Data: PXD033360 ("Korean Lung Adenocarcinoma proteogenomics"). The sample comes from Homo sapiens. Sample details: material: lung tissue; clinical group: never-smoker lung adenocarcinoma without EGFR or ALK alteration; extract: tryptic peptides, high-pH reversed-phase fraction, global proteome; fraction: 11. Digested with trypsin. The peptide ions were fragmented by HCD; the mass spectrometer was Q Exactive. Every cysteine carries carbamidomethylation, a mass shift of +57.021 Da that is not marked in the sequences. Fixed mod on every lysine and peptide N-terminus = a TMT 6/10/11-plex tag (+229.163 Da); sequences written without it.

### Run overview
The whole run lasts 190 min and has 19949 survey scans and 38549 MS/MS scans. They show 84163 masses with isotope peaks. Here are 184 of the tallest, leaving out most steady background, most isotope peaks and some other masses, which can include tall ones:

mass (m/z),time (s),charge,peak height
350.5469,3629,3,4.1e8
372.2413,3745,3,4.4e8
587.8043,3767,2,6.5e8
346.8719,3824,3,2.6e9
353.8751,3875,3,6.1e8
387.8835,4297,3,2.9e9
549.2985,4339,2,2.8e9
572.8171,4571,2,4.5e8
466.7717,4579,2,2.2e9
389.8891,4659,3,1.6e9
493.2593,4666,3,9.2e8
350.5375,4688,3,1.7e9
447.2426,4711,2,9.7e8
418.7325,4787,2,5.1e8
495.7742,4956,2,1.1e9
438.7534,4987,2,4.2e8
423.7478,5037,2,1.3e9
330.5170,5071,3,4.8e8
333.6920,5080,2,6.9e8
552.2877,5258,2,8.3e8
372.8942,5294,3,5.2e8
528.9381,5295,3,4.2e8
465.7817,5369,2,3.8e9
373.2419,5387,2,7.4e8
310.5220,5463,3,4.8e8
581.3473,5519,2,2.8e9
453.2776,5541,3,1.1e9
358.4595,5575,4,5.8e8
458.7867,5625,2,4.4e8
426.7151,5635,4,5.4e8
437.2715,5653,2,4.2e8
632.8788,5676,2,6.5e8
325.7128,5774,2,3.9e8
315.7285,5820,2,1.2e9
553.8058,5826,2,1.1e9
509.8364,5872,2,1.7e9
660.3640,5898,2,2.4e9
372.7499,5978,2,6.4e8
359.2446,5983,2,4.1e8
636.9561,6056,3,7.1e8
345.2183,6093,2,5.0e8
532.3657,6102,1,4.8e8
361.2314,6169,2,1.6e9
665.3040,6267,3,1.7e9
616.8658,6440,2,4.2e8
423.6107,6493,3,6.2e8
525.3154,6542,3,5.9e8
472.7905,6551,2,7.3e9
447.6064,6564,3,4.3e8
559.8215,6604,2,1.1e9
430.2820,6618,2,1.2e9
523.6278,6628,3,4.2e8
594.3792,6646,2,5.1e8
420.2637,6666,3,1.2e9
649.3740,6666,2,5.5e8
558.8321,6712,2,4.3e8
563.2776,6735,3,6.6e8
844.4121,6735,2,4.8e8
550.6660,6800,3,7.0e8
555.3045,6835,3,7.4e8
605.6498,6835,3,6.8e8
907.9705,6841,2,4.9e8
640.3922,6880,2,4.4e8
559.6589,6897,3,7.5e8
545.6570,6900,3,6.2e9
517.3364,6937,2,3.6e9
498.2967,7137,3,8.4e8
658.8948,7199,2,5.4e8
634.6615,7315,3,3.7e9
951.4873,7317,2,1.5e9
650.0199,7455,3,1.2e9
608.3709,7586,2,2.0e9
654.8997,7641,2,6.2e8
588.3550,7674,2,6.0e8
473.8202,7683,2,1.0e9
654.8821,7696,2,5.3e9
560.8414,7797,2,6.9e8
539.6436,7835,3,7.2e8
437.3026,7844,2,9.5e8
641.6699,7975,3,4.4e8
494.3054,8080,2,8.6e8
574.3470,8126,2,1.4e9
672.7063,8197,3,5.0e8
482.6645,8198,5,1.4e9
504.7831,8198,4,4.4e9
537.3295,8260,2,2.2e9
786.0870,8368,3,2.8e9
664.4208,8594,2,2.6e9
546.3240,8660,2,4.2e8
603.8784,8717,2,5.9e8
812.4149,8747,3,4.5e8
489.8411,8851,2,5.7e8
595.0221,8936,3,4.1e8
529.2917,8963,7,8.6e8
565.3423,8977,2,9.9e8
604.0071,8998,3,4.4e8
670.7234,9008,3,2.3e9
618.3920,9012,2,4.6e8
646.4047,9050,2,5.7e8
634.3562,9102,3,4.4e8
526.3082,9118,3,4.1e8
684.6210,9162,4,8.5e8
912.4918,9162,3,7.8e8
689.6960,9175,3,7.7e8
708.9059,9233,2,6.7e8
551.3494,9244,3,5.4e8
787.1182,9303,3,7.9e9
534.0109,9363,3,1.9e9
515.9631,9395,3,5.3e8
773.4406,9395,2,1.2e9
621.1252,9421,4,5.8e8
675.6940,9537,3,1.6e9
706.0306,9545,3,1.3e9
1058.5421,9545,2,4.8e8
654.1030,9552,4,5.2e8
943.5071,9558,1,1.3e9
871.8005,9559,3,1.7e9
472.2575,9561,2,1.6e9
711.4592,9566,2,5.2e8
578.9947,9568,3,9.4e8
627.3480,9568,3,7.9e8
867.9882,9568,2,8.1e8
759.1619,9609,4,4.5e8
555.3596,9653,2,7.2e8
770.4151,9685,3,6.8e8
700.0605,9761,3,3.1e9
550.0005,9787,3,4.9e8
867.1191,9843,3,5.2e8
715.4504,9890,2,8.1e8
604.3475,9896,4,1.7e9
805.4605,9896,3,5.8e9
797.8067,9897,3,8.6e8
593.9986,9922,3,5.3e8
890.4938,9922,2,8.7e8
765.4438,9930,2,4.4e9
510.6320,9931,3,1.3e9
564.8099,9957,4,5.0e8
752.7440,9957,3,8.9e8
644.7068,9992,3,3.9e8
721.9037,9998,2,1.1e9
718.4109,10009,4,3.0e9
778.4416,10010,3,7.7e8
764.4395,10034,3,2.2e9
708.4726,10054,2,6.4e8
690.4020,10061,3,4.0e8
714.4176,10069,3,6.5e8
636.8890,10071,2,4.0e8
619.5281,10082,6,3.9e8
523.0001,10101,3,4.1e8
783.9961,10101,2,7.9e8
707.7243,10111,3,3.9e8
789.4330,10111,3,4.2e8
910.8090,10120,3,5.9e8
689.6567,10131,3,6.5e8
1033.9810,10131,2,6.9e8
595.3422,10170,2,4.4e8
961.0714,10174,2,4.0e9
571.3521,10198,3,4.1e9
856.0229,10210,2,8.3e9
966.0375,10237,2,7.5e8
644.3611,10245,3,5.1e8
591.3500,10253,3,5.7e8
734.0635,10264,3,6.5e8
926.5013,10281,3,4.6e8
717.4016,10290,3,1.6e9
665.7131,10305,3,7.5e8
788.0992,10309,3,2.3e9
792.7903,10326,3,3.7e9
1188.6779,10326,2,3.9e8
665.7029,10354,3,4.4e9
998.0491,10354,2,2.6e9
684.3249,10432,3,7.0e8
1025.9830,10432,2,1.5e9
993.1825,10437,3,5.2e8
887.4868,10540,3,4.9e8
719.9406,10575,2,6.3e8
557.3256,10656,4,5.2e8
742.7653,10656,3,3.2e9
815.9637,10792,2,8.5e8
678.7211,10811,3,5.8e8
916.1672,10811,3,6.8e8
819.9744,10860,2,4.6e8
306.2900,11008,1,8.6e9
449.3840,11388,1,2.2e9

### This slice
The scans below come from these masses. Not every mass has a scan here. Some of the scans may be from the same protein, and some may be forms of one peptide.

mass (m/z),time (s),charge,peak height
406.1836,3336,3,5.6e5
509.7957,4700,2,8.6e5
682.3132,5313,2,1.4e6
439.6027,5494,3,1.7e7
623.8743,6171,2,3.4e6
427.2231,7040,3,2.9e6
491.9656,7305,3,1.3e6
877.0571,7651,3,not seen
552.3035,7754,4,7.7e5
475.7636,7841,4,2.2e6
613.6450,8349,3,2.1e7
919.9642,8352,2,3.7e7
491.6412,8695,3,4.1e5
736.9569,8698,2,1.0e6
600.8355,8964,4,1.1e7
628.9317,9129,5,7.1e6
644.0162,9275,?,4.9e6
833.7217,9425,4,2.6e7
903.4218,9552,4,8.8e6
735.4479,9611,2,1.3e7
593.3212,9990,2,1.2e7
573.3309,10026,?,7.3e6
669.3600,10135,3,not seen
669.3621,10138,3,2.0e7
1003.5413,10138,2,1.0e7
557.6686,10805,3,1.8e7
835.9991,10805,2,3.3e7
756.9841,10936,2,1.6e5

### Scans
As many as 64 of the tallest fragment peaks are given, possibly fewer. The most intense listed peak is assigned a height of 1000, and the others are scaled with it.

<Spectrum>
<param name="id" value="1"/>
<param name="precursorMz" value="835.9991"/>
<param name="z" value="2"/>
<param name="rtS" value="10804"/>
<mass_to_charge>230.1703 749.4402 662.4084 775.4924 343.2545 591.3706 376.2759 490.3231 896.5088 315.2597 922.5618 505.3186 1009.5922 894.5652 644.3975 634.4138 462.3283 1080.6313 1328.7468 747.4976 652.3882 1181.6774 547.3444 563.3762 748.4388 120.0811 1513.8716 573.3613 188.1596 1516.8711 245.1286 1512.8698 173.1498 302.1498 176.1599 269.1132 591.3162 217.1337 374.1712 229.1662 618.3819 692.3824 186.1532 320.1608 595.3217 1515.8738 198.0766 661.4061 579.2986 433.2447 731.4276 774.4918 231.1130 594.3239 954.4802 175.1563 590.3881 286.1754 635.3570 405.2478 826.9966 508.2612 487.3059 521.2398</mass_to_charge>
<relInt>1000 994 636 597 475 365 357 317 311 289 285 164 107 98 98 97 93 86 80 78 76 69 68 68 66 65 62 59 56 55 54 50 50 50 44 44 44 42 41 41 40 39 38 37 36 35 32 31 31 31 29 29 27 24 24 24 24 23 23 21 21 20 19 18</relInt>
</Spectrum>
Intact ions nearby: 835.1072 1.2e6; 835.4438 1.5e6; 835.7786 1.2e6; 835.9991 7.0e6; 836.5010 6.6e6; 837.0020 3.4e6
ID: LFTALFPFEK (prob. 99%)
Protein: Integrin alpha-M (ITGAM, P11215)
Peaks accounted for:
ion	m/z
y1+	376.2759
y2+	505.3186
y3+	652.3882
y4+	749.4402
y5+	896.5088
y6+	1009.5922
y7+	1080.6313
y8+	1181.6774
y9+	1328.7468
b1+	343.2545
b2+	490.3231
b3+	591.3706
b4+	662.4084
b5+	775.4924
b6+	922.5618
y2-H2O+	487.3059
y3-NH3+	635.3570
y4-H2O+	731.4276
b3-H2O+	573.3613
b4-H2O+	644.3975
a1+	315.2597
a2+	462.3283
a3+	563.3762
a4+	634.4138
a5+	747.4976
a6+	894.5652
precursor-H2O++	826.9966
FP-CO internal	217.1337
FP internal	245.1286
TAL internal	286.1754
FTA-H2O internal	302.1498
FTA internal	320.1608
PFE internal	374.1712
FTAL internal	433.2447
FPFE internal	521.2398
imm F	120.0811
tag ion	230.1703
Likely interfering peptide: YDAIFDSLSPVNGFLSGDK [z=3] - b2+ 508.2612, b3+ 579.2986, b4+ 692.3824, y5+ 748.4388, b6+ 954.4802

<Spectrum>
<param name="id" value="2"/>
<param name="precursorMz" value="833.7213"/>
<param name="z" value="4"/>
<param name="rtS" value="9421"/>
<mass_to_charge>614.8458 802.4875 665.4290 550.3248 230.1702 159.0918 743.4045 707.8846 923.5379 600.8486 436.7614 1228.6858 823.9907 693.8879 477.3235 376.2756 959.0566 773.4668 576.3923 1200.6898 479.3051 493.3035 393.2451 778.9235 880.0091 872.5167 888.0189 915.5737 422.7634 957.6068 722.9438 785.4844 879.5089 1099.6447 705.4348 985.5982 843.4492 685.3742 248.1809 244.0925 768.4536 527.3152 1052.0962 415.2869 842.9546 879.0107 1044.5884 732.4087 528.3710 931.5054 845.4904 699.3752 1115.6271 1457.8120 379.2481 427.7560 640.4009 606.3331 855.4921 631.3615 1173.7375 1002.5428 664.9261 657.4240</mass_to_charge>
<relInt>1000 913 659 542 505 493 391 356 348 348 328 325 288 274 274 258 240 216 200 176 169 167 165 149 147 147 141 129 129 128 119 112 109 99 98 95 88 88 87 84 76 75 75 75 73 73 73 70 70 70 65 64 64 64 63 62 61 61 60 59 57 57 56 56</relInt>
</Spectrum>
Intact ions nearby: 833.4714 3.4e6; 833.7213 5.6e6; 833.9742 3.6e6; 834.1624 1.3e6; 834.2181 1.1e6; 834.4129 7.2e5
ID: RSALQSINEWAAQTTDGKLPEVTK as its M+1 isotope (prob. 99%)
Protein: Serpin H1 (SERPINH1, P50454)
Peaks accounted for:
ion	m/z
y1+	376.2756
y2+	477.3235
y3+	576.3923
y4+	705.4348
y5+	802.4875
y6+	915.5737
y8++	665.4290
y9++	722.9438
y10++	773.4668
y11++	823.9907
y12++	888.0189
y13++	923.5379
y14++	959.0566
y15++	1052.0962
b4+	657.4240
b5+	785.4844
b5++	393.2451
b6+	872.5167
b6++	436.7614
b7+	985.5982
b7++	493.3035
b8+	1099.6447
b8++	550.3248
b9+	1228.6858
b9++	614.8458
b10++	707.8846
b11++	743.4045
b12++	778.9235
b13++	842.9546
y12-H2O++	879.0107
y12-NH3++	879.5089
b3-NH3+	527.3152
b4-NH3+	640.4009
b5-NH3+	768.4536
b6-NH3+	855.4921
b6-H2O++	427.7560
b9-NH3++	606.3331
b10-NH3++	699.3752
a7+	957.6068
a9+	1200.6898
NE internal	244.0925
GK internal	415.2869
GKL internal	528.3710
TDGK internal	631.3615
imm W	159.0918
tag ion	230.1702
b13++ isotope	843.4492
y12-NH3++ isotope	880.0091

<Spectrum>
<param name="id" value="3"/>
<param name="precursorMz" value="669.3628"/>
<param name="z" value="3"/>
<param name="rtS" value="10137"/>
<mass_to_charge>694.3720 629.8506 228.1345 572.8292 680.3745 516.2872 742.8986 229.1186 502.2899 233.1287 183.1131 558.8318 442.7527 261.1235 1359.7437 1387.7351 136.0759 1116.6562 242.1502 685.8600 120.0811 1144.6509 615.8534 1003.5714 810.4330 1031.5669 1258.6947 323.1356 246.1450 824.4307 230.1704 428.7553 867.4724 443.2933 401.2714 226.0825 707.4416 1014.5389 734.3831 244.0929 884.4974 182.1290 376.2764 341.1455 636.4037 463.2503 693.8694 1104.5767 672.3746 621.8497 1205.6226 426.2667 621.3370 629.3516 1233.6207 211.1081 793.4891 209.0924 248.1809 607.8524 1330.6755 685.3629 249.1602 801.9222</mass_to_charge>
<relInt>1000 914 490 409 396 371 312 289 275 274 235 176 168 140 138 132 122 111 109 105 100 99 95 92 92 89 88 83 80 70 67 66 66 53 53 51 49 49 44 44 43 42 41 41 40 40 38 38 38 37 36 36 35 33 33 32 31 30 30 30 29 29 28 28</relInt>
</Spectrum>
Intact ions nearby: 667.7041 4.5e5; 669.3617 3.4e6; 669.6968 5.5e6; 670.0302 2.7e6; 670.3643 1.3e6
ID: GRPLACFLNEPYLQV (prob. 99%)
Protein: Galectin-10 (CLC, Q05315)
Peaks accounted for:
ion	m/z
y2+	246.1450
b2+	443.2933
b6+	884.4974
b6++	442.7527
b7+	1031.5669
b7++	516.2872
b8+	1144.6509
b8++	572.8292
b9+	1258.6947
b9++	629.8506
b10+	1387.7351
b10++	694.3720
b11++	742.8986
b12++	824.4307
y2-H2O+	228.1345
y2-NH3+	229.1186
y9-H2O+	1104.5767
b2-NH3+	426.2667
b4-NH3+	636.4037
b5-NH3+	707.4416
b6-NH3+	867.4724
b7-NH3+	1014.5389
b9-NH3++	621.3370
b10-H2O++	685.3629
b10-NH3++	685.8600
b11-NH3++	734.3831
a7+	1003.5714
a8+	1116.6562
a10+	1359.7437
NE-H2O internal	226.0825
PY-CO internal	233.1287
LQ internal	242.1502
NE internal	244.0929
PY internal	261.1235
NEP-H2O internal	323.1356
NEP internal	341.1455
imm F	120.0811
imm Y	136.0759
tag ion	230.1704

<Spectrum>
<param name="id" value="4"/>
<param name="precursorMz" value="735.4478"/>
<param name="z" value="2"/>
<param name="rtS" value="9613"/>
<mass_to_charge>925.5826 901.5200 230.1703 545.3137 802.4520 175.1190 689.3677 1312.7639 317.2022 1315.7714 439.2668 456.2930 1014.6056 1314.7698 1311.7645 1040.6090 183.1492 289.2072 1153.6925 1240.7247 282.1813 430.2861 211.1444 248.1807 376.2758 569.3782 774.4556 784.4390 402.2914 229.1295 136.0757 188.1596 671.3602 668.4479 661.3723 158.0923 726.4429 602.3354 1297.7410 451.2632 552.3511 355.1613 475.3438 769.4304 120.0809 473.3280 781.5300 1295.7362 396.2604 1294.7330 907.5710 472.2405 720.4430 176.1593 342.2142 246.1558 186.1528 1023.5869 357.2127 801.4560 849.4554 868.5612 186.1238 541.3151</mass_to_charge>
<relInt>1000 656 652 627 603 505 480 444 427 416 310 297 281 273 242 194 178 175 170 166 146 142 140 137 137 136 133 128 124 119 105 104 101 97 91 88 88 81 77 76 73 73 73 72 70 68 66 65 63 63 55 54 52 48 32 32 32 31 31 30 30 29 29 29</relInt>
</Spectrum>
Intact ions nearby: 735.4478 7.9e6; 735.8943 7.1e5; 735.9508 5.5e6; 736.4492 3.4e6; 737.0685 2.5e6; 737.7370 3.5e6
ID: SIDGSIVLPLAR (prob. 99%)
Protein: Endoplasmic reticulum transmembrane helix translocase (ATP13A1, Q9HD20)
Peaks accounted for:
ion	m/z
y1+	175.1190
y2+	246.1558
y4+	456.2930
y5+	569.3782
y6+	668.4479
y7+	781.5300
y8+	868.5612
y9+	925.5826
y10+	1040.6090
y11+	1153.6925
b1+	317.2022
b2+	430.2861
b3+	545.3137
b4+	602.3354
b5+	689.3677
b6+	802.4520
b7+	901.5200
b8+	1014.6056
y1-NH3+	158.0923
y2-NH3+	229.1295
y3-NH3+	342.2142
y4-NH3+	439.2668
y5-NH3+	552.3511
y9-H2O+	907.5710
y10-NH3+	1023.5869
b5-H2O+	671.3602
b6-H2O+	784.4390
a1+	289.2072
a2+	402.2914
a5+	661.3723
a6+	774.4556
precursor-H2O++	726.4429
LP-CO internal	183.1492
LP internal	211.1444
PLA internal	282.1813
GSIV internal	357.2127
tag ion	230.1703

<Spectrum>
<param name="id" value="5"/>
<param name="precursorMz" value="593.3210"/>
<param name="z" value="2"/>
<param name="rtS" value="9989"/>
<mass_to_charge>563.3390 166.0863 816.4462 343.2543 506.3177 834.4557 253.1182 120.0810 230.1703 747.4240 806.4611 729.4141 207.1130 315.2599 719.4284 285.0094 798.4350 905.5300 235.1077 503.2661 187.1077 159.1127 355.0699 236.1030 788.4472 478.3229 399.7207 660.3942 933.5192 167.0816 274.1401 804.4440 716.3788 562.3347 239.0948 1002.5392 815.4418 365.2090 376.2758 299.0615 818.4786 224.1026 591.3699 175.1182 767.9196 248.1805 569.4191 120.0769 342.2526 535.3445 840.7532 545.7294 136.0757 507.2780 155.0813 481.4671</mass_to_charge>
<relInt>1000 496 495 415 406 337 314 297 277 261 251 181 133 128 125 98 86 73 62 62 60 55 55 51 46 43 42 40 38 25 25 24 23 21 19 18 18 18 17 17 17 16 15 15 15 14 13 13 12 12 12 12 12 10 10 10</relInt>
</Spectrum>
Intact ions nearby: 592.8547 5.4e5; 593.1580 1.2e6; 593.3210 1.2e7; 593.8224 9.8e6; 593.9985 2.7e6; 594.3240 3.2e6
ID: LYGPSSVSF (prob. 99%)
Protein: Serpin H1 (SERPINH1, P50454)
Peaks accounted for:
ion	m/z
y1+	166.0863
y2+	253.1182
b1+	343.2543
b2+	506.3177
b3+	563.3390
b4+	660.3942
b5+	747.4240
b6+	834.4557
b7+	933.5192
y2-H2O+	235.1077
b5-H2O+	729.4141
b6-H2O+	816.4462
b8-H2O+	1002.5392
a1+	315.2599
a2+	478.3229
a3+	535.3445
a5+	719.4284
a6+	806.4611
a7+	905.5300
GP internal	155.0813
SV-CO internal	159.1127
SV internal	187.1077
SSV internal	274.1401
imm F	120.0810
imm Y	136.0757
tag ion	230.1703

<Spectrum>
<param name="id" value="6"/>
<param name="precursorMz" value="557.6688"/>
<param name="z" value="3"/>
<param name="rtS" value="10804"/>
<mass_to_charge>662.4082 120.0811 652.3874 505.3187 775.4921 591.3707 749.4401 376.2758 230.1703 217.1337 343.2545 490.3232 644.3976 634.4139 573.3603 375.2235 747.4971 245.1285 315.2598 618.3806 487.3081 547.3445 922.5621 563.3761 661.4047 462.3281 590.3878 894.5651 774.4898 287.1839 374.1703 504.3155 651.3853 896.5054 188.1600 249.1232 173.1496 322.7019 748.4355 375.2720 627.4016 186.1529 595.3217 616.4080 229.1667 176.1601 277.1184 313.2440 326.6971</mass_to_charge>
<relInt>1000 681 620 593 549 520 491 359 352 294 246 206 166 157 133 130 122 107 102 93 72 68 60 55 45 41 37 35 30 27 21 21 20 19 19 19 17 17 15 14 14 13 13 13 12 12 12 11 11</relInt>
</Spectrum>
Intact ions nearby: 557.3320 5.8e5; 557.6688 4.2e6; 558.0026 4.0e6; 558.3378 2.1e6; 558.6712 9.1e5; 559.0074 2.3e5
The same neutral mass as scan 1, in a different charge state and at about the same time. Shared peaks include that scan's b4+, b5+, b6+, y1+, y2+, y3+, y4+ and y5+.
ID: LFTALFPFEK (prob. 99%)
Protein: Integrin alpha-M (ITGAM, P11215)
Peaks accounted for:
ion	m/z
y1+	376.2758
y2+	505.3187
y3+	652.3874
y3++	326.6971
y4+	749.4401
y4++	375.2235
y5+	896.5054
b1+	343.2545
b2+	490.3232
b3+	591.3707
b4+	662.4082
b5+	775.4921
b6+	922.5621
y2-H2O+	487.3081
b3-H2O+	573.3603
b4-H2O+	644.3976
a1+	315.2598
a2+	462.3281
a3+	563.3761
a4+	634.4139
a5+	747.4971
a6+	894.5651
FP-CO internal	217.1337
FP internal	245.1285
FT internal	249.1232
FE internal	277.1184
PFE internal	374.1703
imm F	120.0811
tag ion	230.1703

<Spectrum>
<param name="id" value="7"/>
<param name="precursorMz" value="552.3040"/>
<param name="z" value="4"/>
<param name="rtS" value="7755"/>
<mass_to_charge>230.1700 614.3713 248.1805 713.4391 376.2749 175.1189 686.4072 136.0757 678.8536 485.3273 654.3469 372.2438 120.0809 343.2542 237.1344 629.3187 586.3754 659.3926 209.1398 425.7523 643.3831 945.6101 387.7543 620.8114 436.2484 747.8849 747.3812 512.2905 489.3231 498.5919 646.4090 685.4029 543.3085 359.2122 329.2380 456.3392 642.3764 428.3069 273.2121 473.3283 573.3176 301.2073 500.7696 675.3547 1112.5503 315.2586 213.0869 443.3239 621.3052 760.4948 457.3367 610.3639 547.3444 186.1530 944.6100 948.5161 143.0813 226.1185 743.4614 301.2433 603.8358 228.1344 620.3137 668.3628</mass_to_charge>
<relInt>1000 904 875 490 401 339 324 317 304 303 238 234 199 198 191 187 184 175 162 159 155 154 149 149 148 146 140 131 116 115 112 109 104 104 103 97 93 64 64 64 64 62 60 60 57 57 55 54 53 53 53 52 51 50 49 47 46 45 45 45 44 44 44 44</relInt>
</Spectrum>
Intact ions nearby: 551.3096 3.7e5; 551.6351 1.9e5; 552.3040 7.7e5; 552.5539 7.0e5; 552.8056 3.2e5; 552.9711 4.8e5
ID: AALEVHVQEETVGPWRR (prob. 99%)
Protein: Protein mono-ADP-ribosyltransferase PARP10 (PARP10, Q53GL7)
Peaks accounted for:
ion	m/z
y1+	175.1189
y7++	436.2484
y8++	500.7696
y10++	629.3187
y11++	678.8536
y12++	747.3812
y12+++	498.5919
b1+	301.2073
b2+	372.2438
b3+	485.3273
b4+	614.3713
b5+	713.4391
b6++	425.7523
b9++	603.8358
b10++	668.3628
y5-NH3+	654.3469
y9-NH3+	1112.5503
y10-H2O++	620.3137
y10-NH3++	620.8114
a1+	273.2121
a3+	457.3367
a4+	586.3754
tag ion	230.1700
y12++ isotope	747.8849

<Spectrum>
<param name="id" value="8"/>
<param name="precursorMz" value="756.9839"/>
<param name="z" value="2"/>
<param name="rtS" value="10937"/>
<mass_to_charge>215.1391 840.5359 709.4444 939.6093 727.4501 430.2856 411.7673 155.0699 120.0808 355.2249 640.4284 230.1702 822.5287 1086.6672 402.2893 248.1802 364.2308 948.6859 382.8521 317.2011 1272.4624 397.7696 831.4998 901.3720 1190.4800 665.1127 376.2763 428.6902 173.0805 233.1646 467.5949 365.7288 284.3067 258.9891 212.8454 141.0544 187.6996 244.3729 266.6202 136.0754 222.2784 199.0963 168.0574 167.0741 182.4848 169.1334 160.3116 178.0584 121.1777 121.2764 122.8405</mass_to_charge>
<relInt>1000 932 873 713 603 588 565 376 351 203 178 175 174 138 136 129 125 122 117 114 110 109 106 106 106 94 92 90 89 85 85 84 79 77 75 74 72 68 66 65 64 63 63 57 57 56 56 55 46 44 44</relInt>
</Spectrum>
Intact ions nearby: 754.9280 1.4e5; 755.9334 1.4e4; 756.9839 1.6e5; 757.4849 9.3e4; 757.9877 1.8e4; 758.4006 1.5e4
ID: SLPISLVFLVPV (prob. 99%)
Protein: Integrin alpha-M (ITGAM, P11215)
Peaks accounted for:
ion	m/z
y2+	215.1391
b1+	317.2011
b2+	430.2856
b4+	640.4284
b5+	727.4501
b6+	840.5359
b7+	939.6093
b8+	1086.6672
b5-H2O+	709.4444
b6-H2O+	822.5287
a2+	402.2893
imm F	120.0808
tag ion	230.1702

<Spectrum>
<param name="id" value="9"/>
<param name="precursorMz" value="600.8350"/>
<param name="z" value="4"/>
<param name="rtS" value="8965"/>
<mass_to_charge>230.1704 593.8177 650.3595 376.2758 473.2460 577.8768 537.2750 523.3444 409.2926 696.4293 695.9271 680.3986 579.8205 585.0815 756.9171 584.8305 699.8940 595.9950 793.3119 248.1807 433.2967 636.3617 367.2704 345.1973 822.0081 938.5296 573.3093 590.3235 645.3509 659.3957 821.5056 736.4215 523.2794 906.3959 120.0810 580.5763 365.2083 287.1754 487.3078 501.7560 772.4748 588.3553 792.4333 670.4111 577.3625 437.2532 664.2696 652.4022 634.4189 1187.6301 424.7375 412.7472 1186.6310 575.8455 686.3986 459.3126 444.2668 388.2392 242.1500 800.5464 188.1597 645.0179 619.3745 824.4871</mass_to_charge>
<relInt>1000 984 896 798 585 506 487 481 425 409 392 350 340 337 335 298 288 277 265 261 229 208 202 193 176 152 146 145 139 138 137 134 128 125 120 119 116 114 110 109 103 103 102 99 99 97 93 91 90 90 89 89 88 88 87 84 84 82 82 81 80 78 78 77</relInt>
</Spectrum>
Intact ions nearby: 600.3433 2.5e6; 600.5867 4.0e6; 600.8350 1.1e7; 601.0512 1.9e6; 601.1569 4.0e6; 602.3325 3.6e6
ID: DVERTDGALLVNAM(ox)FFK (prob. 90%)
Protein: Serpin H1 (SERPINH1, P50454)
Peaks accounted for:
ion	m/z
y1+	376.2758
y2+	523.3444
y3+	670.4111
b1+	345.1973
b2+	444.2668
b3+	573.3093
b4++	365.2083
b6++	473.2460
b7++	501.7560
b8++	537.2750
b9+	1186.6310
b9++	593.8177
b10++	650.3595
b11++	699.8940
b12++	756.9171
b13++	792.4333
y3-H2O+	652.4022
y5-CH4SO+	824.4871
y6-CH4SO+	938.5296
precursor-CH4SO++++	584.8305
GAL internal	242.1500
imm F	120.0810
tag ion	230.1704
precursor-CH4SO++++ isotope	585.0815
b9+ isotope	1187.6301

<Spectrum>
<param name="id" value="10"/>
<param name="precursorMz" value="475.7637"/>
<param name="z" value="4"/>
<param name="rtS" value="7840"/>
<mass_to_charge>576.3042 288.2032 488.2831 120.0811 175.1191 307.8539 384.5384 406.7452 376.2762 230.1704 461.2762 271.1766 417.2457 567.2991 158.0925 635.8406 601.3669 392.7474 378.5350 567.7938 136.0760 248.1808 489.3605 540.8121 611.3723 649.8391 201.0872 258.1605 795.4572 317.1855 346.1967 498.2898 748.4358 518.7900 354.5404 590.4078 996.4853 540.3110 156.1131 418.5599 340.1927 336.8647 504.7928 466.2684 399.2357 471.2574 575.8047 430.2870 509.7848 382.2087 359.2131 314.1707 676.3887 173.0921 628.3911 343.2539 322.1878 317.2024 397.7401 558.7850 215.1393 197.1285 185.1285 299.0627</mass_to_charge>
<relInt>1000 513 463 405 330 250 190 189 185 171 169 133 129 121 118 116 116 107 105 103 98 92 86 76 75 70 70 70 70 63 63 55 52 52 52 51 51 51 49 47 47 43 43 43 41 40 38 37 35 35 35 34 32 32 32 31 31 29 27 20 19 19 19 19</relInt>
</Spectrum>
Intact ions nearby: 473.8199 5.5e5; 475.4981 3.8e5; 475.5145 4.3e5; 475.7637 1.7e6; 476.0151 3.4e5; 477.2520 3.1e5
ID: ERLPSHSDFLAELR as its M+1 isotope (prob. 99%)
Protein: Integrin alpha-M (ITGAM, P11215)
Peaks accounted for:
ion	m/z
y1+	175.1191
y2+	288.2032
y3+	417.2457
y4+	488.2831
y5+	601.3669
y6+	748.4358
b1+	359.2131
b2++	258.1605
b5++	406.7452
b6+++	317.1855
b7++	518.7900
b7+++	346.1967
b8++	576.3042
b8+++	384.5384
b9++	649.8391
b10+++	471.2574
y1-NH3+	158.0925
y2-NH3+	271.1766
y3-H2O+	399.2357
b2-NH3+	498.2898
b3-NH3+	611.3723
b5-NH3+	795.4572
b5-H2O++	397.7401
b6-H2O++	466.2684
b7-H2O++	509.7848
b8-H2O++	567.2991
b8-NH3++	567.7938
AE-CO internal	173.0921
LA internal	185.1285
AE internal	201.0872
LAE internal	314.1707
imm F	120.0811
tag ion	230.1704

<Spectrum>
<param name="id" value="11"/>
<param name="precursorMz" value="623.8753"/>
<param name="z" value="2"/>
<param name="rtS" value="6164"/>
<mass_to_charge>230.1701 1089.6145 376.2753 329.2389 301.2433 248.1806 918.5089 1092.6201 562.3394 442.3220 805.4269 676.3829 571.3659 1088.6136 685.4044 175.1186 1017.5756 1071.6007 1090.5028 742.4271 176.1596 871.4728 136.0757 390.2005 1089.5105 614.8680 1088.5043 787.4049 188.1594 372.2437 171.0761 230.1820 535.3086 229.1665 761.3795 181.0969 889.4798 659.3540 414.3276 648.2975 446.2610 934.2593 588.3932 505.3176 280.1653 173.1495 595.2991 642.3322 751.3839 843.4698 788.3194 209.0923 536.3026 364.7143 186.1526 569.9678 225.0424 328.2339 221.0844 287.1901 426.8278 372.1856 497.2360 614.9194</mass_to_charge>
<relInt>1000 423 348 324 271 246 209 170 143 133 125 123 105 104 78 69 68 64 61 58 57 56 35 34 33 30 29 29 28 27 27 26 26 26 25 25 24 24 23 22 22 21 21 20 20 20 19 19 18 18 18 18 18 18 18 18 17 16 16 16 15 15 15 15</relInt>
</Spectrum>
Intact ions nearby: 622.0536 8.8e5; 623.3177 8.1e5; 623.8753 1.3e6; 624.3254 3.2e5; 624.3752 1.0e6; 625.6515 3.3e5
ID: VIENGEK (prob. 99%)
Protein: Rho GTPase-activating protein 12 (ARHGAP12, Q8IWW6)
Peaks accounted for:
ion	m/z
y1+	376.2753
y2+	505.3176
y3+	562.3394
y4+	676.3829
y5+	805.4269
y6+	918.5089
b1+	329.2389
b2+	442.3220
b3+	571.3659
b4+	685.4044
b5+	742.4271
b6+	871.4728
y4-NH3+	659.3540
a1+	301.2433
a2+	414.3276
precursor-H2O++	614.8680
tag ion	230.1701

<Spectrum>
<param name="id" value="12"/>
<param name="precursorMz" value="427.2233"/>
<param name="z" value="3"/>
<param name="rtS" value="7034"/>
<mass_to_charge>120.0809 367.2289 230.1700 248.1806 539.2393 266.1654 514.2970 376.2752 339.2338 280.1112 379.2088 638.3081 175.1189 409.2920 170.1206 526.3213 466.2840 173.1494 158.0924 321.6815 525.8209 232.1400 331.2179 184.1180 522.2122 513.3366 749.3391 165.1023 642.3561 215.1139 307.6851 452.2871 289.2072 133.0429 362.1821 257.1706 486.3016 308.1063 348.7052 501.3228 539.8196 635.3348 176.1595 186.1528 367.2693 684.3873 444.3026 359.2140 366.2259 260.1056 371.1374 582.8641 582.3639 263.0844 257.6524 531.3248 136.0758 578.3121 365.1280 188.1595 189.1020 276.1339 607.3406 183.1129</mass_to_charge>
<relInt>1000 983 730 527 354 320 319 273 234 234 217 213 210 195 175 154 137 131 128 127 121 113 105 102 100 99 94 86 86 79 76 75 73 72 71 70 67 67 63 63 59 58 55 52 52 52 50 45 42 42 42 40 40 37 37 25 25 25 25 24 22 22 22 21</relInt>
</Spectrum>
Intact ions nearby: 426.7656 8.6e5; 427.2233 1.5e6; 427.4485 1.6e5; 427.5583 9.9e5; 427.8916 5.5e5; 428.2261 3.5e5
ID: HFQVCFGR (prob. 99%)
Protein: Galectin-10 (CLC, Q05315)
Peaks accounted for:
ion	m/z
y1+	175.1189
y2+	232.1400
y3+	379.2088
y4+	539.2393
y5+	638.3081
b1+	367.2289
b1++	184.1180
b2+	514.2970
b2++	257.6524
b3+	642.3561
b3++	321.6815
y1-NH3+	158.0924
y2-NH3+	215.1139
y3-NH3+	362.1821
y4-NH3+	522.2122
y6-NH3+	749.3391
a1+	339.2338
a2+	486.3016
VC internal	260.1056
FQ internal	276.1339
CF-CO internal	280.1112
CF internal	308.1063
CFG internal	365.1280
imm F	120.0809
imm C(cam)	133.0429
tag ion	230.1700

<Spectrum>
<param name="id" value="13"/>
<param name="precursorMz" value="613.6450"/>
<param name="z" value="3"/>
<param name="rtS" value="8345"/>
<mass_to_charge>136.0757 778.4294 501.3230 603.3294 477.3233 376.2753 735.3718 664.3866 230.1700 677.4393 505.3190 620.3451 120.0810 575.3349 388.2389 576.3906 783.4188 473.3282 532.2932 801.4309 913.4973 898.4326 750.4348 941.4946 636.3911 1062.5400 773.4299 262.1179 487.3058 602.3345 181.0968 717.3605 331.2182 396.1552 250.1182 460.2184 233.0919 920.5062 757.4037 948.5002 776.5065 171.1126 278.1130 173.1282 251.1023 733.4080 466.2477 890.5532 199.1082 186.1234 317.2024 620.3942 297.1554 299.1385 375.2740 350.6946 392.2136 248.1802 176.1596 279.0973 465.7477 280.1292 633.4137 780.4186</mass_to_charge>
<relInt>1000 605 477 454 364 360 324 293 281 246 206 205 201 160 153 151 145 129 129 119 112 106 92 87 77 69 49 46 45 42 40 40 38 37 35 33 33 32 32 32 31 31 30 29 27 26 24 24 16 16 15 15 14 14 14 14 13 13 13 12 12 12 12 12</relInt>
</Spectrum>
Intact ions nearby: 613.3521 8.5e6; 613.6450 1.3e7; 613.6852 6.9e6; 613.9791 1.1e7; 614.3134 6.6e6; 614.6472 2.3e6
ID: TGLYNYYDDEK (prob. 99%)
Protein: Serpin H1 (SERPINH1, P50454)
Peaks accounted for:
ion	m/z
y1+	376.2753
y2+	505.3190
y3+	620.3451
y4+	735.3718
y5+	898.4326
b1+	331.2182
b2+	388.2389
b3+	501.3230
b4+	664.3866
b5+	778.4294
b6+	941.4946
y2-H2O+	487.3058
y3-H2O+	602.3345
y4-H2O+	717.3605
a3+	473.3282
a4+	636.3911
a5+	750.4348
a6+	913.4973
GL internal	171.1126
YN-CO internal	250.1182
YD-CO internal	251.1023
YN internal	278.1130
YD internal	279.0973
imm Y	136.0757
tag ion	230.1700
Likely interfering peptide: STGGAPTFNVTVTK [z=3] - y2+ 477.3233, b4+ 532.2932, y3+ 576.3906, b5+ 603.3294, y4+ 677.4393, y5+ 776.5065, b7+ 801.4309, y6+ 890.5532, b8+ 948.5002, b9+ 1062.5400

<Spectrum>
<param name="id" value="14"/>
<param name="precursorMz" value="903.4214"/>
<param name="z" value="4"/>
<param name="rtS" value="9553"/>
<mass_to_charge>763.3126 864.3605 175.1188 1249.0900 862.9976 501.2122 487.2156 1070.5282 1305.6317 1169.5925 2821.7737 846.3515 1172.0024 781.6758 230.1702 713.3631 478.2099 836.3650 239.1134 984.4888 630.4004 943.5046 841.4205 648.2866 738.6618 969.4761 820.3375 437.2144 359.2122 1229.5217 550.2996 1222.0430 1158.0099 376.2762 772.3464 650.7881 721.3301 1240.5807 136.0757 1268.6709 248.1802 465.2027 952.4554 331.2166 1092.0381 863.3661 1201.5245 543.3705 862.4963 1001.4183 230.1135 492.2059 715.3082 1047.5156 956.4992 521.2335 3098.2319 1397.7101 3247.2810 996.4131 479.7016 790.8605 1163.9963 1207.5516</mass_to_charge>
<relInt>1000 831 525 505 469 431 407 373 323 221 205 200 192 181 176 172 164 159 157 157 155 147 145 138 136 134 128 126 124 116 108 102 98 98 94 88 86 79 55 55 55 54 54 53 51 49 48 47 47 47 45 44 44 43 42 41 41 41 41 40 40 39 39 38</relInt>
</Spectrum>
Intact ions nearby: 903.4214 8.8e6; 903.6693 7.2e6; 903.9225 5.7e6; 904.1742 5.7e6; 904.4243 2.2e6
ID: ECEDTHLGEEVDRNWNEVVTQQYLFDR (prob. 99%)
Protein: Nardilysin (NRDC, O43847)
Peaks accounted for:
ion	m/z
y1+	175.1188
y3+	437.2144
y4+	550.2996
y5+	713.3631
y6+	841.4205
y7+	969.4761
y8+	1070.5282
y9+	1169.5925
y10+	1268.6709
y11+	1397.7101
y15++	984.4888
y20++	1249.0900
y21++	1305.6317
b1+	359.2122
b3+	648.2866
b4+	763.3126
b5+	864.3605
b6+	1001.4183
b6++	501.2122
b9++	650.7881
b10++	715.3082
b16+++	738.6618
b17++	1172.0024
b17+++	781.6758
y7-NH3+	952.4554
y20-NH3++	1240.5807
b5-H2O+	846.3515
b6-H2O++	492.2059
a1+	331.2166
a5+	836.3650
TQ internal	230.1135
TH internal	239.1134
TQQY internal	521.2335
imm Y	136.0757
tag ion	230.1702

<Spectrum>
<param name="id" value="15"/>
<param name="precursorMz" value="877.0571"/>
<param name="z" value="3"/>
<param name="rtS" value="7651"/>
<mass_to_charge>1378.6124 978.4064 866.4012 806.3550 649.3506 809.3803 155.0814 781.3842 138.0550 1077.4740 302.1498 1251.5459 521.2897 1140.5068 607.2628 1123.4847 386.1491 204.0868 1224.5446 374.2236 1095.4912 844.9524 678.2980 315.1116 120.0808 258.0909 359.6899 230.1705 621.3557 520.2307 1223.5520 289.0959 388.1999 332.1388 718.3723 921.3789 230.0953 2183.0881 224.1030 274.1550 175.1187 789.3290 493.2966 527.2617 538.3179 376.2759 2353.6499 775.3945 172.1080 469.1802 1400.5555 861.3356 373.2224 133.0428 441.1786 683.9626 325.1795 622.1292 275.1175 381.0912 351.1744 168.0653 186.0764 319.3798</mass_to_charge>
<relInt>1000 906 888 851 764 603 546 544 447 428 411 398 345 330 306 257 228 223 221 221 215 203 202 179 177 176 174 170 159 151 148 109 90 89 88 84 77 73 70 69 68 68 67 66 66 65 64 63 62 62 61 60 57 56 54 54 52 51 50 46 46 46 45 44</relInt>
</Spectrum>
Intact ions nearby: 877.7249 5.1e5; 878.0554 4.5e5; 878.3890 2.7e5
ID: GSFQCGPCQPGFVGDQASGCQR (prob. 99%)
Protein: Cartilage oligomeric matrix protein (COMP, P49747)
Peaks accounted for:
ion	m/z
y1+	175.1187
y4+	520.2307
y5+	607.2628
y6+	678.2980
y7+	806.3550
y8+	921.3789
y9+	978.4064
y10+	1077.4740
y11+	1224.5446
y13+	1378.6124
b2+	374.2236
b3+	521.2897
b4+	649.3506
b5+	809.3803
b6+	866.4012
b8+	1123.4847
b9+	1251.5459
y7-NH3+	789.3290
a3+	493.2966
a4+	621.3557
a5+	781.3842
a8+	1095.4912
a9+	1223.5520
GP internal	155.0814
PC-CO internal	230.0953
PC internal	258.0909
QC internal	289.0959
PGF internal	302.1498
CGP internal	315.1116
PCQ internal	386.1491
imm F	120.0808
imm C(cam)	133.0428
tag ion	230.1705

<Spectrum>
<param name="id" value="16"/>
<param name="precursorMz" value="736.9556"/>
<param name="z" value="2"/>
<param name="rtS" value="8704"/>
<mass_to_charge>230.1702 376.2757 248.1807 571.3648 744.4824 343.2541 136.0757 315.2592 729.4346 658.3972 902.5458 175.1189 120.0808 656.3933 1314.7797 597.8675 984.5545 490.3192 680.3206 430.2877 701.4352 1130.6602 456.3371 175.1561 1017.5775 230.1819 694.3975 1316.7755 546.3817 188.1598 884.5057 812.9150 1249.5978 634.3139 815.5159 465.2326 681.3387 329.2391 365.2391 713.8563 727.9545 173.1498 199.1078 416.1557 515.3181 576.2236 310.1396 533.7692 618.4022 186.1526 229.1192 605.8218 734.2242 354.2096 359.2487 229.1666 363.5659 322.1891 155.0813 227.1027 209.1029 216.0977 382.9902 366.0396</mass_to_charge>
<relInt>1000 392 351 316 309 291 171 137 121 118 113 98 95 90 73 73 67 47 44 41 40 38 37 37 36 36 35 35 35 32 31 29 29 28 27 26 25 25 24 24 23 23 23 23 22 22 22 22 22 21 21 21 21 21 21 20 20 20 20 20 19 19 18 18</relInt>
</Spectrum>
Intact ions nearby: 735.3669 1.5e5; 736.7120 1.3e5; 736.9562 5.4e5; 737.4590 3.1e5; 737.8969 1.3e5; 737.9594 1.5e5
ID: ILDSAPTGIK (prob. 99%)
Protein: E3 ubiquitin-protein ligase MIB1 (MIB1, Q86YT6)
Peaks accounted for:
ion	m/z
y1+	376.2757
y3+	546.3817
y5+	744.4824
y6+	815.5159
y7+	902.5458
y8+	1017.5775
y9+	1130.6602
b1+	343.2541
b2+	456.3371
b3+	571.3648
b4+	658.3972
b5+	729.4346
b8+	984.5545
y1-NH3+	359.2487
a1+	315.2592
a5+	701.4352
precursor-H2O++	727.9545
PT internal	199.1078
LD internal	229.1192
tag ion	230.1702

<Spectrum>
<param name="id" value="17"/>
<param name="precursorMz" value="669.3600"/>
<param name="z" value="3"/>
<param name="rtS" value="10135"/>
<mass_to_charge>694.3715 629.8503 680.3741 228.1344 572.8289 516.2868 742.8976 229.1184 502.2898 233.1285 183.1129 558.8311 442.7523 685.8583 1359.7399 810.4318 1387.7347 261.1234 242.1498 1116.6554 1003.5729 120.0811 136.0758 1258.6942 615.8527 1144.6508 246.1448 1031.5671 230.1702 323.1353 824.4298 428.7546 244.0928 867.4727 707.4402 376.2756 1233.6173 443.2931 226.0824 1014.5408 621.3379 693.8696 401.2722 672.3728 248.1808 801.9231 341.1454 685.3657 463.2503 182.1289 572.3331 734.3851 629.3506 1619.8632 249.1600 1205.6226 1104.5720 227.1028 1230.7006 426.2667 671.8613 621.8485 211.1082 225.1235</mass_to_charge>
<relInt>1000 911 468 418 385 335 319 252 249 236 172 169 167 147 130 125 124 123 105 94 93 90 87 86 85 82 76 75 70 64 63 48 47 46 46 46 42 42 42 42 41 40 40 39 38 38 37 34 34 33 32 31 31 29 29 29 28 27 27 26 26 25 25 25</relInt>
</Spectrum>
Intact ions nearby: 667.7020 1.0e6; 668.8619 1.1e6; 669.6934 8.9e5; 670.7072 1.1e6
Same precursor as scan 3 and at about the same time. Shared peaks include that scan's b8++, b9+, b9++, b10+, b10++, b11++, b12++ and y2+.
ID: GRPLACFLNEPYLQV (prob. 99%)
Protein: Galectin-10 (CLC, Q05315)
Peaks accounted for:
ion	m/z
y2+	246.1448
b2+	443.2931
b6++	442.7523
b7+	1031.5671
b7++	516.2868
b8+	1144.6508
b8++	572.8289
b9+	1258.6942
b9++	629.8503
b10+	1387.7347
b10++	694.3715
b11++	742.8976
b12++	824.4298
y2-H2O+	228.1344
y2-NH3+	229.1184
y9-H2O+	1104.5720
b2-NH3+	426.2667
b5-NH3+	707.4402
b6-NH3+	867.4727
b7-NH3+	1014.5408
b9-NH3++	621.3379
b10-H2O++	685.3657
b10-NH3++	685.8583
b11-NH3++	734.3851
a7+	1003.5729
a8+	1116.6554
a9+	1230.7006
a10+	1359.7399
NE-H2O internal	226.0824
EP internal	227.1028
PY-CO internal	233.1285
LQ internal	242.1498
NE internal	244.0928
PY internal	261.1234
NEP-H2O internal	323.1353
NEP internal	341.1454
imm F	120.0811
imm Y	136.0758
tag ion	230.1702

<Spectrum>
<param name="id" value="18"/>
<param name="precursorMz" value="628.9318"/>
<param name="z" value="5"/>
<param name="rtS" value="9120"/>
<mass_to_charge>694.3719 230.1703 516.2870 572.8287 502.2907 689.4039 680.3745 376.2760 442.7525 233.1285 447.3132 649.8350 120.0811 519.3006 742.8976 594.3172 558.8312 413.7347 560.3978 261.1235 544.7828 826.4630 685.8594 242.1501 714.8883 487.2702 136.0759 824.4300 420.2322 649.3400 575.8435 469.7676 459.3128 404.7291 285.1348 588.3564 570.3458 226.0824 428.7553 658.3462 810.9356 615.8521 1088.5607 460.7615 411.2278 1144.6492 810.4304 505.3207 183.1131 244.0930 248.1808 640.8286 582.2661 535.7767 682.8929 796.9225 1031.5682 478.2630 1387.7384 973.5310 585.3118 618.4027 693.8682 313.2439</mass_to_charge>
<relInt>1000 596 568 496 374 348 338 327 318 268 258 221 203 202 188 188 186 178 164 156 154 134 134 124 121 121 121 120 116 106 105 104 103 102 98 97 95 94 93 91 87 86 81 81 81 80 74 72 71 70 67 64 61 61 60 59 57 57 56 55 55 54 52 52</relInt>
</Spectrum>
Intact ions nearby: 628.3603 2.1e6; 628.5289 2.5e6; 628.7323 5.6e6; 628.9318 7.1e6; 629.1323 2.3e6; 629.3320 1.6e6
ID: GRPLACFLNEPYLQVDFHTEM(ox)K as its M+1 isotope (prob. 70%)
Protein: Galectin-10 (CLC, Q05315), if the peptide is right
Peaks accounted for:
ion	m/z
y1+	376.2760
b6++	442.7525
b7+	1031.5682
b7++	516.2870
b8+	1144.6492
b8++	572.8287
b10+	1387.7384
b10++	694.3719
b11++	742.8976
b12++	824.4300
y2-CH4SO+	459.3128
y3-CH4SO+	588.3564
y4-CH4SO+	689.4039
y5-CH4SO+	826.4630
y6-CH4SO+	973.5310
y7-CH4SO+	1088.5607
b10-NH3++	685.8594
imm F	120.0811
imm Y	136.0759
tag ion	230.1703

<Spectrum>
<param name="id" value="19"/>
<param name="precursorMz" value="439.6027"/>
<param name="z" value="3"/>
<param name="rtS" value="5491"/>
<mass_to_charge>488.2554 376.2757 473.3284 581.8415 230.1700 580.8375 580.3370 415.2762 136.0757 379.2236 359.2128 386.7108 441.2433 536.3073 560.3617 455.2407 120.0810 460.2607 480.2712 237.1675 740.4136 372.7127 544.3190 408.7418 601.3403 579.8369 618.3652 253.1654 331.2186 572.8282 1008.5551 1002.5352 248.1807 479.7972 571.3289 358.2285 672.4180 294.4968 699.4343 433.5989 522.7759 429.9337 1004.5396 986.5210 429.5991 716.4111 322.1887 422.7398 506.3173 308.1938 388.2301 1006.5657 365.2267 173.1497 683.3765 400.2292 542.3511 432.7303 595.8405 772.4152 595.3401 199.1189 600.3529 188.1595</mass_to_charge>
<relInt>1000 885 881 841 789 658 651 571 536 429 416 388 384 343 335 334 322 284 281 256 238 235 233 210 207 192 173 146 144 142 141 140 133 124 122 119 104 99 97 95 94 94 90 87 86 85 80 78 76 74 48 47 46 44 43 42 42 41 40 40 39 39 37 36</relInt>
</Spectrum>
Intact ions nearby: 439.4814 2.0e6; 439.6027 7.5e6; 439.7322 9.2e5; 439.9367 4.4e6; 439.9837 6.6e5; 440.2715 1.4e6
ID: EELRSPK (prob. 99%)
Protein: Serpin H1 (SERPINH1, P50454)
Peaks accounted for:
ion	m/z
y1+	376.2757
y2+	473.3284
y2++	237.1675
y3+	560.3617
y5++	415.2762
y6++	479.7972
b1+	359.2128
b2+	488.2554
b3+	601.3403
b4++	379.2236
b5++	422.7398
y3-H2O+	542.3511
y4-NH3+	699.4343
b4-NH3+	740.4136
a1+	331.2186
a2+	460.2607
precursor-H2O+++	433.5989
tag ion	230.1700

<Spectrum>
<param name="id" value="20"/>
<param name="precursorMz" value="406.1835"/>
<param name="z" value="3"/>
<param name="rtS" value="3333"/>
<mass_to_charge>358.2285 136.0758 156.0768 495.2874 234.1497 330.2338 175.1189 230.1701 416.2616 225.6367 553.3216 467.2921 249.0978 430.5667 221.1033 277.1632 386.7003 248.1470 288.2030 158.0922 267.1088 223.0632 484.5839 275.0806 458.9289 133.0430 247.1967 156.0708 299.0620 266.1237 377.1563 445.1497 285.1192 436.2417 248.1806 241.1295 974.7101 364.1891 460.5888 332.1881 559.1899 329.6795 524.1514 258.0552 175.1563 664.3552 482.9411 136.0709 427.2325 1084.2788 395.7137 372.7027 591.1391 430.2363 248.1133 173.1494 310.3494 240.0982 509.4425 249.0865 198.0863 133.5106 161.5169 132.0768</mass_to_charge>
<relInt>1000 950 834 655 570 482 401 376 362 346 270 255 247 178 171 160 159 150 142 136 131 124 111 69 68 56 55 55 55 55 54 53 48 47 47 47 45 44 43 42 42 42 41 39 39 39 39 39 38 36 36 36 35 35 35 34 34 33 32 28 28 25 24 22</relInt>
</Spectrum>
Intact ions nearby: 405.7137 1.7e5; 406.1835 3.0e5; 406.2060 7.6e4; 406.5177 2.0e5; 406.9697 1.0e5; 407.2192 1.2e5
ID: QHYNCEH (prob. 98%)
Protein: Serpin H1 (SERPINH1, P50454)
Peaks accounted for:
ion	m/z
y1+	156.0768
y2+	285.1192
y3+	445.1497
y4+	559.1899
b1+	358.2285
b2+	495.2874
b2++	248.1470
b3++	329.6795
b4++	386.7003
y2-H2O+	267.1088
a1+	330.2338
a2+	467.2921
NC internal	275.0806
imm C(cam)	133.0430
imm Y	136.0758
tag ion	230.1701

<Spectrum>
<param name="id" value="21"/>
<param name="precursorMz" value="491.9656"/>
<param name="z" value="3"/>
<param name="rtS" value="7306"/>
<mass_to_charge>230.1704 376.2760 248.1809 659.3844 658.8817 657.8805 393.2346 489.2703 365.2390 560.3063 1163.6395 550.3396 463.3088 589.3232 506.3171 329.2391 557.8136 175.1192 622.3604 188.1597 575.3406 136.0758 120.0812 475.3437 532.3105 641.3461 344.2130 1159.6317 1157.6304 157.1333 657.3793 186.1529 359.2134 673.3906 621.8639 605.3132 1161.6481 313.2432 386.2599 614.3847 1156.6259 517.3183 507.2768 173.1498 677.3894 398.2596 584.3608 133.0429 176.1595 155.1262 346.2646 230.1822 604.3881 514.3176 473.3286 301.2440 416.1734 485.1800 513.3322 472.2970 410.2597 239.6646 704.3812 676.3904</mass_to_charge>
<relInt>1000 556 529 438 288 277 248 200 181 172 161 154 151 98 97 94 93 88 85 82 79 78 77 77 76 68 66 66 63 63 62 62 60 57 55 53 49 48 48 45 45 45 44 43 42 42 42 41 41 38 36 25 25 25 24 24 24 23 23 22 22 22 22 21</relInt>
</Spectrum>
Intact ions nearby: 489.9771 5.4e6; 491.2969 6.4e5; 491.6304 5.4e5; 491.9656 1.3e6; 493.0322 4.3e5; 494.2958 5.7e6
ID: no reliable match

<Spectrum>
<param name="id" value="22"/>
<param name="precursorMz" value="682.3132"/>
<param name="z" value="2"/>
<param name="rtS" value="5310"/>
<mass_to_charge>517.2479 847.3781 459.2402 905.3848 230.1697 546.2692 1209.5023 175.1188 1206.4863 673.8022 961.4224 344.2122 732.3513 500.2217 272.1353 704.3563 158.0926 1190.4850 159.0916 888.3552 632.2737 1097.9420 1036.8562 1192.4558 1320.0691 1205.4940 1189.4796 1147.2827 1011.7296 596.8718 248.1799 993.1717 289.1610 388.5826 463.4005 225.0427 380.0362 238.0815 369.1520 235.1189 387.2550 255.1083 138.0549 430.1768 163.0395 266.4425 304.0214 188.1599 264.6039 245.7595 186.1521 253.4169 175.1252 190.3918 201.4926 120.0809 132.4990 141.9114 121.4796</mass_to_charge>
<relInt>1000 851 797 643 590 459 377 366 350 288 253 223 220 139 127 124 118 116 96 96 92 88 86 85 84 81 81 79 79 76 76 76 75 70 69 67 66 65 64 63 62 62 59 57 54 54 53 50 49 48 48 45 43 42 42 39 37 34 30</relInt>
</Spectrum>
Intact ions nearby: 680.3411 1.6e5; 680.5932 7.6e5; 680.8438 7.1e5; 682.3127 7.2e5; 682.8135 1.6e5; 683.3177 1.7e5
ID: NDSWDNNNR (prob. 99%)
Protein: Trinucleotide repeat-containing gene 6B protein (TNRC6B, Q9UPQ9)
Peaks accounted for:
ion	m/z
y1+	175.1188
y2+	289.1610
y4+	517.2479
y5+	632.2737
y7+	905.3848
b1+	344.2122
b2+	459.2402
b3+	546.2692
b4+	732.3513
b5+	847.3781
b6+	961.4224
y1-NH3+	158.0926
y2-NH3+	272.1353
y4-NH3+	500.2217
y7-NH3+	888.3552
a4+	704.3563
precursor-NH3++	673.8022
imm W	159.0916
tag ion	230.1697

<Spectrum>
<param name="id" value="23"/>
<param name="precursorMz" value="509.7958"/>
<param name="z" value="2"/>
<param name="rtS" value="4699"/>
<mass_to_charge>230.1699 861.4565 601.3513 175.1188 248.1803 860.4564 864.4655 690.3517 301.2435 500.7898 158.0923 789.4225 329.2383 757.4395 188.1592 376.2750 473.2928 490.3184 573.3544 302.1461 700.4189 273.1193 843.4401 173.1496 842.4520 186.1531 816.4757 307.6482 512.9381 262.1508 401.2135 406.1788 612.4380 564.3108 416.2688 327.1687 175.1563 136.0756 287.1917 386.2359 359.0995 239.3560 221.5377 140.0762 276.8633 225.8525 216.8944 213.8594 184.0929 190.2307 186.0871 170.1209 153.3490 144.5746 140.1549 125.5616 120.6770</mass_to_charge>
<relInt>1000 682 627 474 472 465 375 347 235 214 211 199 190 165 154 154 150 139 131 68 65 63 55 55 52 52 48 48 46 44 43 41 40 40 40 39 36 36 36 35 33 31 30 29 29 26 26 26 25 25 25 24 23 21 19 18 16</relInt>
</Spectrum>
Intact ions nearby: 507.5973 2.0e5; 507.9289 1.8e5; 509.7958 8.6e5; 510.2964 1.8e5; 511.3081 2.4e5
ID: VSGQVGSR (prob. 99%)
Protein: E3 ubiquitin-protein ligase MIB1 (MIB1, Q86YT6)
Peaks accounted for:
ion	m/z
y1+	175.1188
y2+	262.1508
y7+	690.3517
b1+	329.2383
b2+	416.2688
b3+	473.2928
b4+	601.3513
b5+	700.4189
b6+	757.4395
y1-NH3+	158.0923
y3-NH3+	302.1461
y4-NH3+	401.2135
a1+	301.2435
a4+	573.3544
precursor-H2O++	500.7898
SGQ internal	273.1193
tag ion	230.1699

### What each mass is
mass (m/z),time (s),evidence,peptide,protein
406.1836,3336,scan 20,QHYNCEH,SERPINH1
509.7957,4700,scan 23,VSGQVGSR,MIB1
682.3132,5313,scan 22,NDSWDNNNR,TNRC6B
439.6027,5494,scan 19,EELRSPK,SERPINH1
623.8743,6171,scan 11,VIENGEK,ARHGAP12
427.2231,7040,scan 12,HFQVCFGR,CLC
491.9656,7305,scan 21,unlabelled,-
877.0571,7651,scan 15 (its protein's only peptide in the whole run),GSFQCGPCQPGFVGDQASGCQR,COMP (rests on one peptide)
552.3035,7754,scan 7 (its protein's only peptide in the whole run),AALEVHVQEETVGPWRR,PARP10 (rests on one peptide)
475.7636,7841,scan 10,ERLPSHSDFLAELR as its M+1 isotope,ITGAM
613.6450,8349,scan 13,TGLYNYYDDEK,SERPINH1
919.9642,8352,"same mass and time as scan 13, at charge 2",TGLYNYYDDEK,SERPINH1
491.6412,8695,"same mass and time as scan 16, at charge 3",ILDSAPTGIK,MIB1
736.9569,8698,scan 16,ILDSAPTGIK,MIB1
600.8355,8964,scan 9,DVERTDGALLVNAM(ox)FFK,SERPINH1
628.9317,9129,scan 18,GRPLACFLNEPYLQVDFHTEM(ox)K as its M+1 isotope (uncertain),"CLC, if the peptide is right"
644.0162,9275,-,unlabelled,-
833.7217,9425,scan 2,RSALQSINEWAAQTTDGKLPEVTK as its M+1 isotope,SERPINH1
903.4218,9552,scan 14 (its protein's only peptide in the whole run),ECEDTHLGEEVDRNWNEVVTQQYLFDR,NRDC (rests on one peptide)
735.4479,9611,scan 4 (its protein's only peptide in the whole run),SIDGSIVLPLAR,ATP13A1 (rests on one peptide)
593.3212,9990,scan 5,LYGPSSVSF,SERPINH1
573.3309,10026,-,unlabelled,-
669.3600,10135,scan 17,GRPLACFLNEPYLQV,CLC
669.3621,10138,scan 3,GRPLACFLNEPYLQV,CLC
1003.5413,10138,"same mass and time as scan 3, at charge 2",GRPLACFLNEPYLQV,CLC
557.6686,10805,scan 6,LFTALFPFEK,ITGAM
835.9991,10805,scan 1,LFTALFPFEK,ITGAM
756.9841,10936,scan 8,SLPISLVFLVPV,ITGAM

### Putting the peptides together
- Scans 1, 6, 8 and 10: 3 peptides of Integrin alpha-M (ITGAM, P11215). These scans cover residues 759-768, 964-975 and 1002-1015 of its 1152 residues.
- Scans 2, 5, 9, 13, 19 and 20: 6 peptides of Serpin H1 (SERPINH1, P50454). These scans cover residues 134-142, 152-158, 167-207, 240-250 and 374-380 of its 418 residues.
- Scans 3, 12 and 17: 2 peptides of Galectin-10 (CLC, Q05315). These scans cover residues 24-38 and 53-60 of its 142 residues. Scan 18 may belong here too.
- Scans 16 and 23: 2 peptides of E3 ubiquitin-protein ligase MIB1 (MIB1, Q86YT6). These scans cover residues 70-79 and 797-804 of its 1006 residues.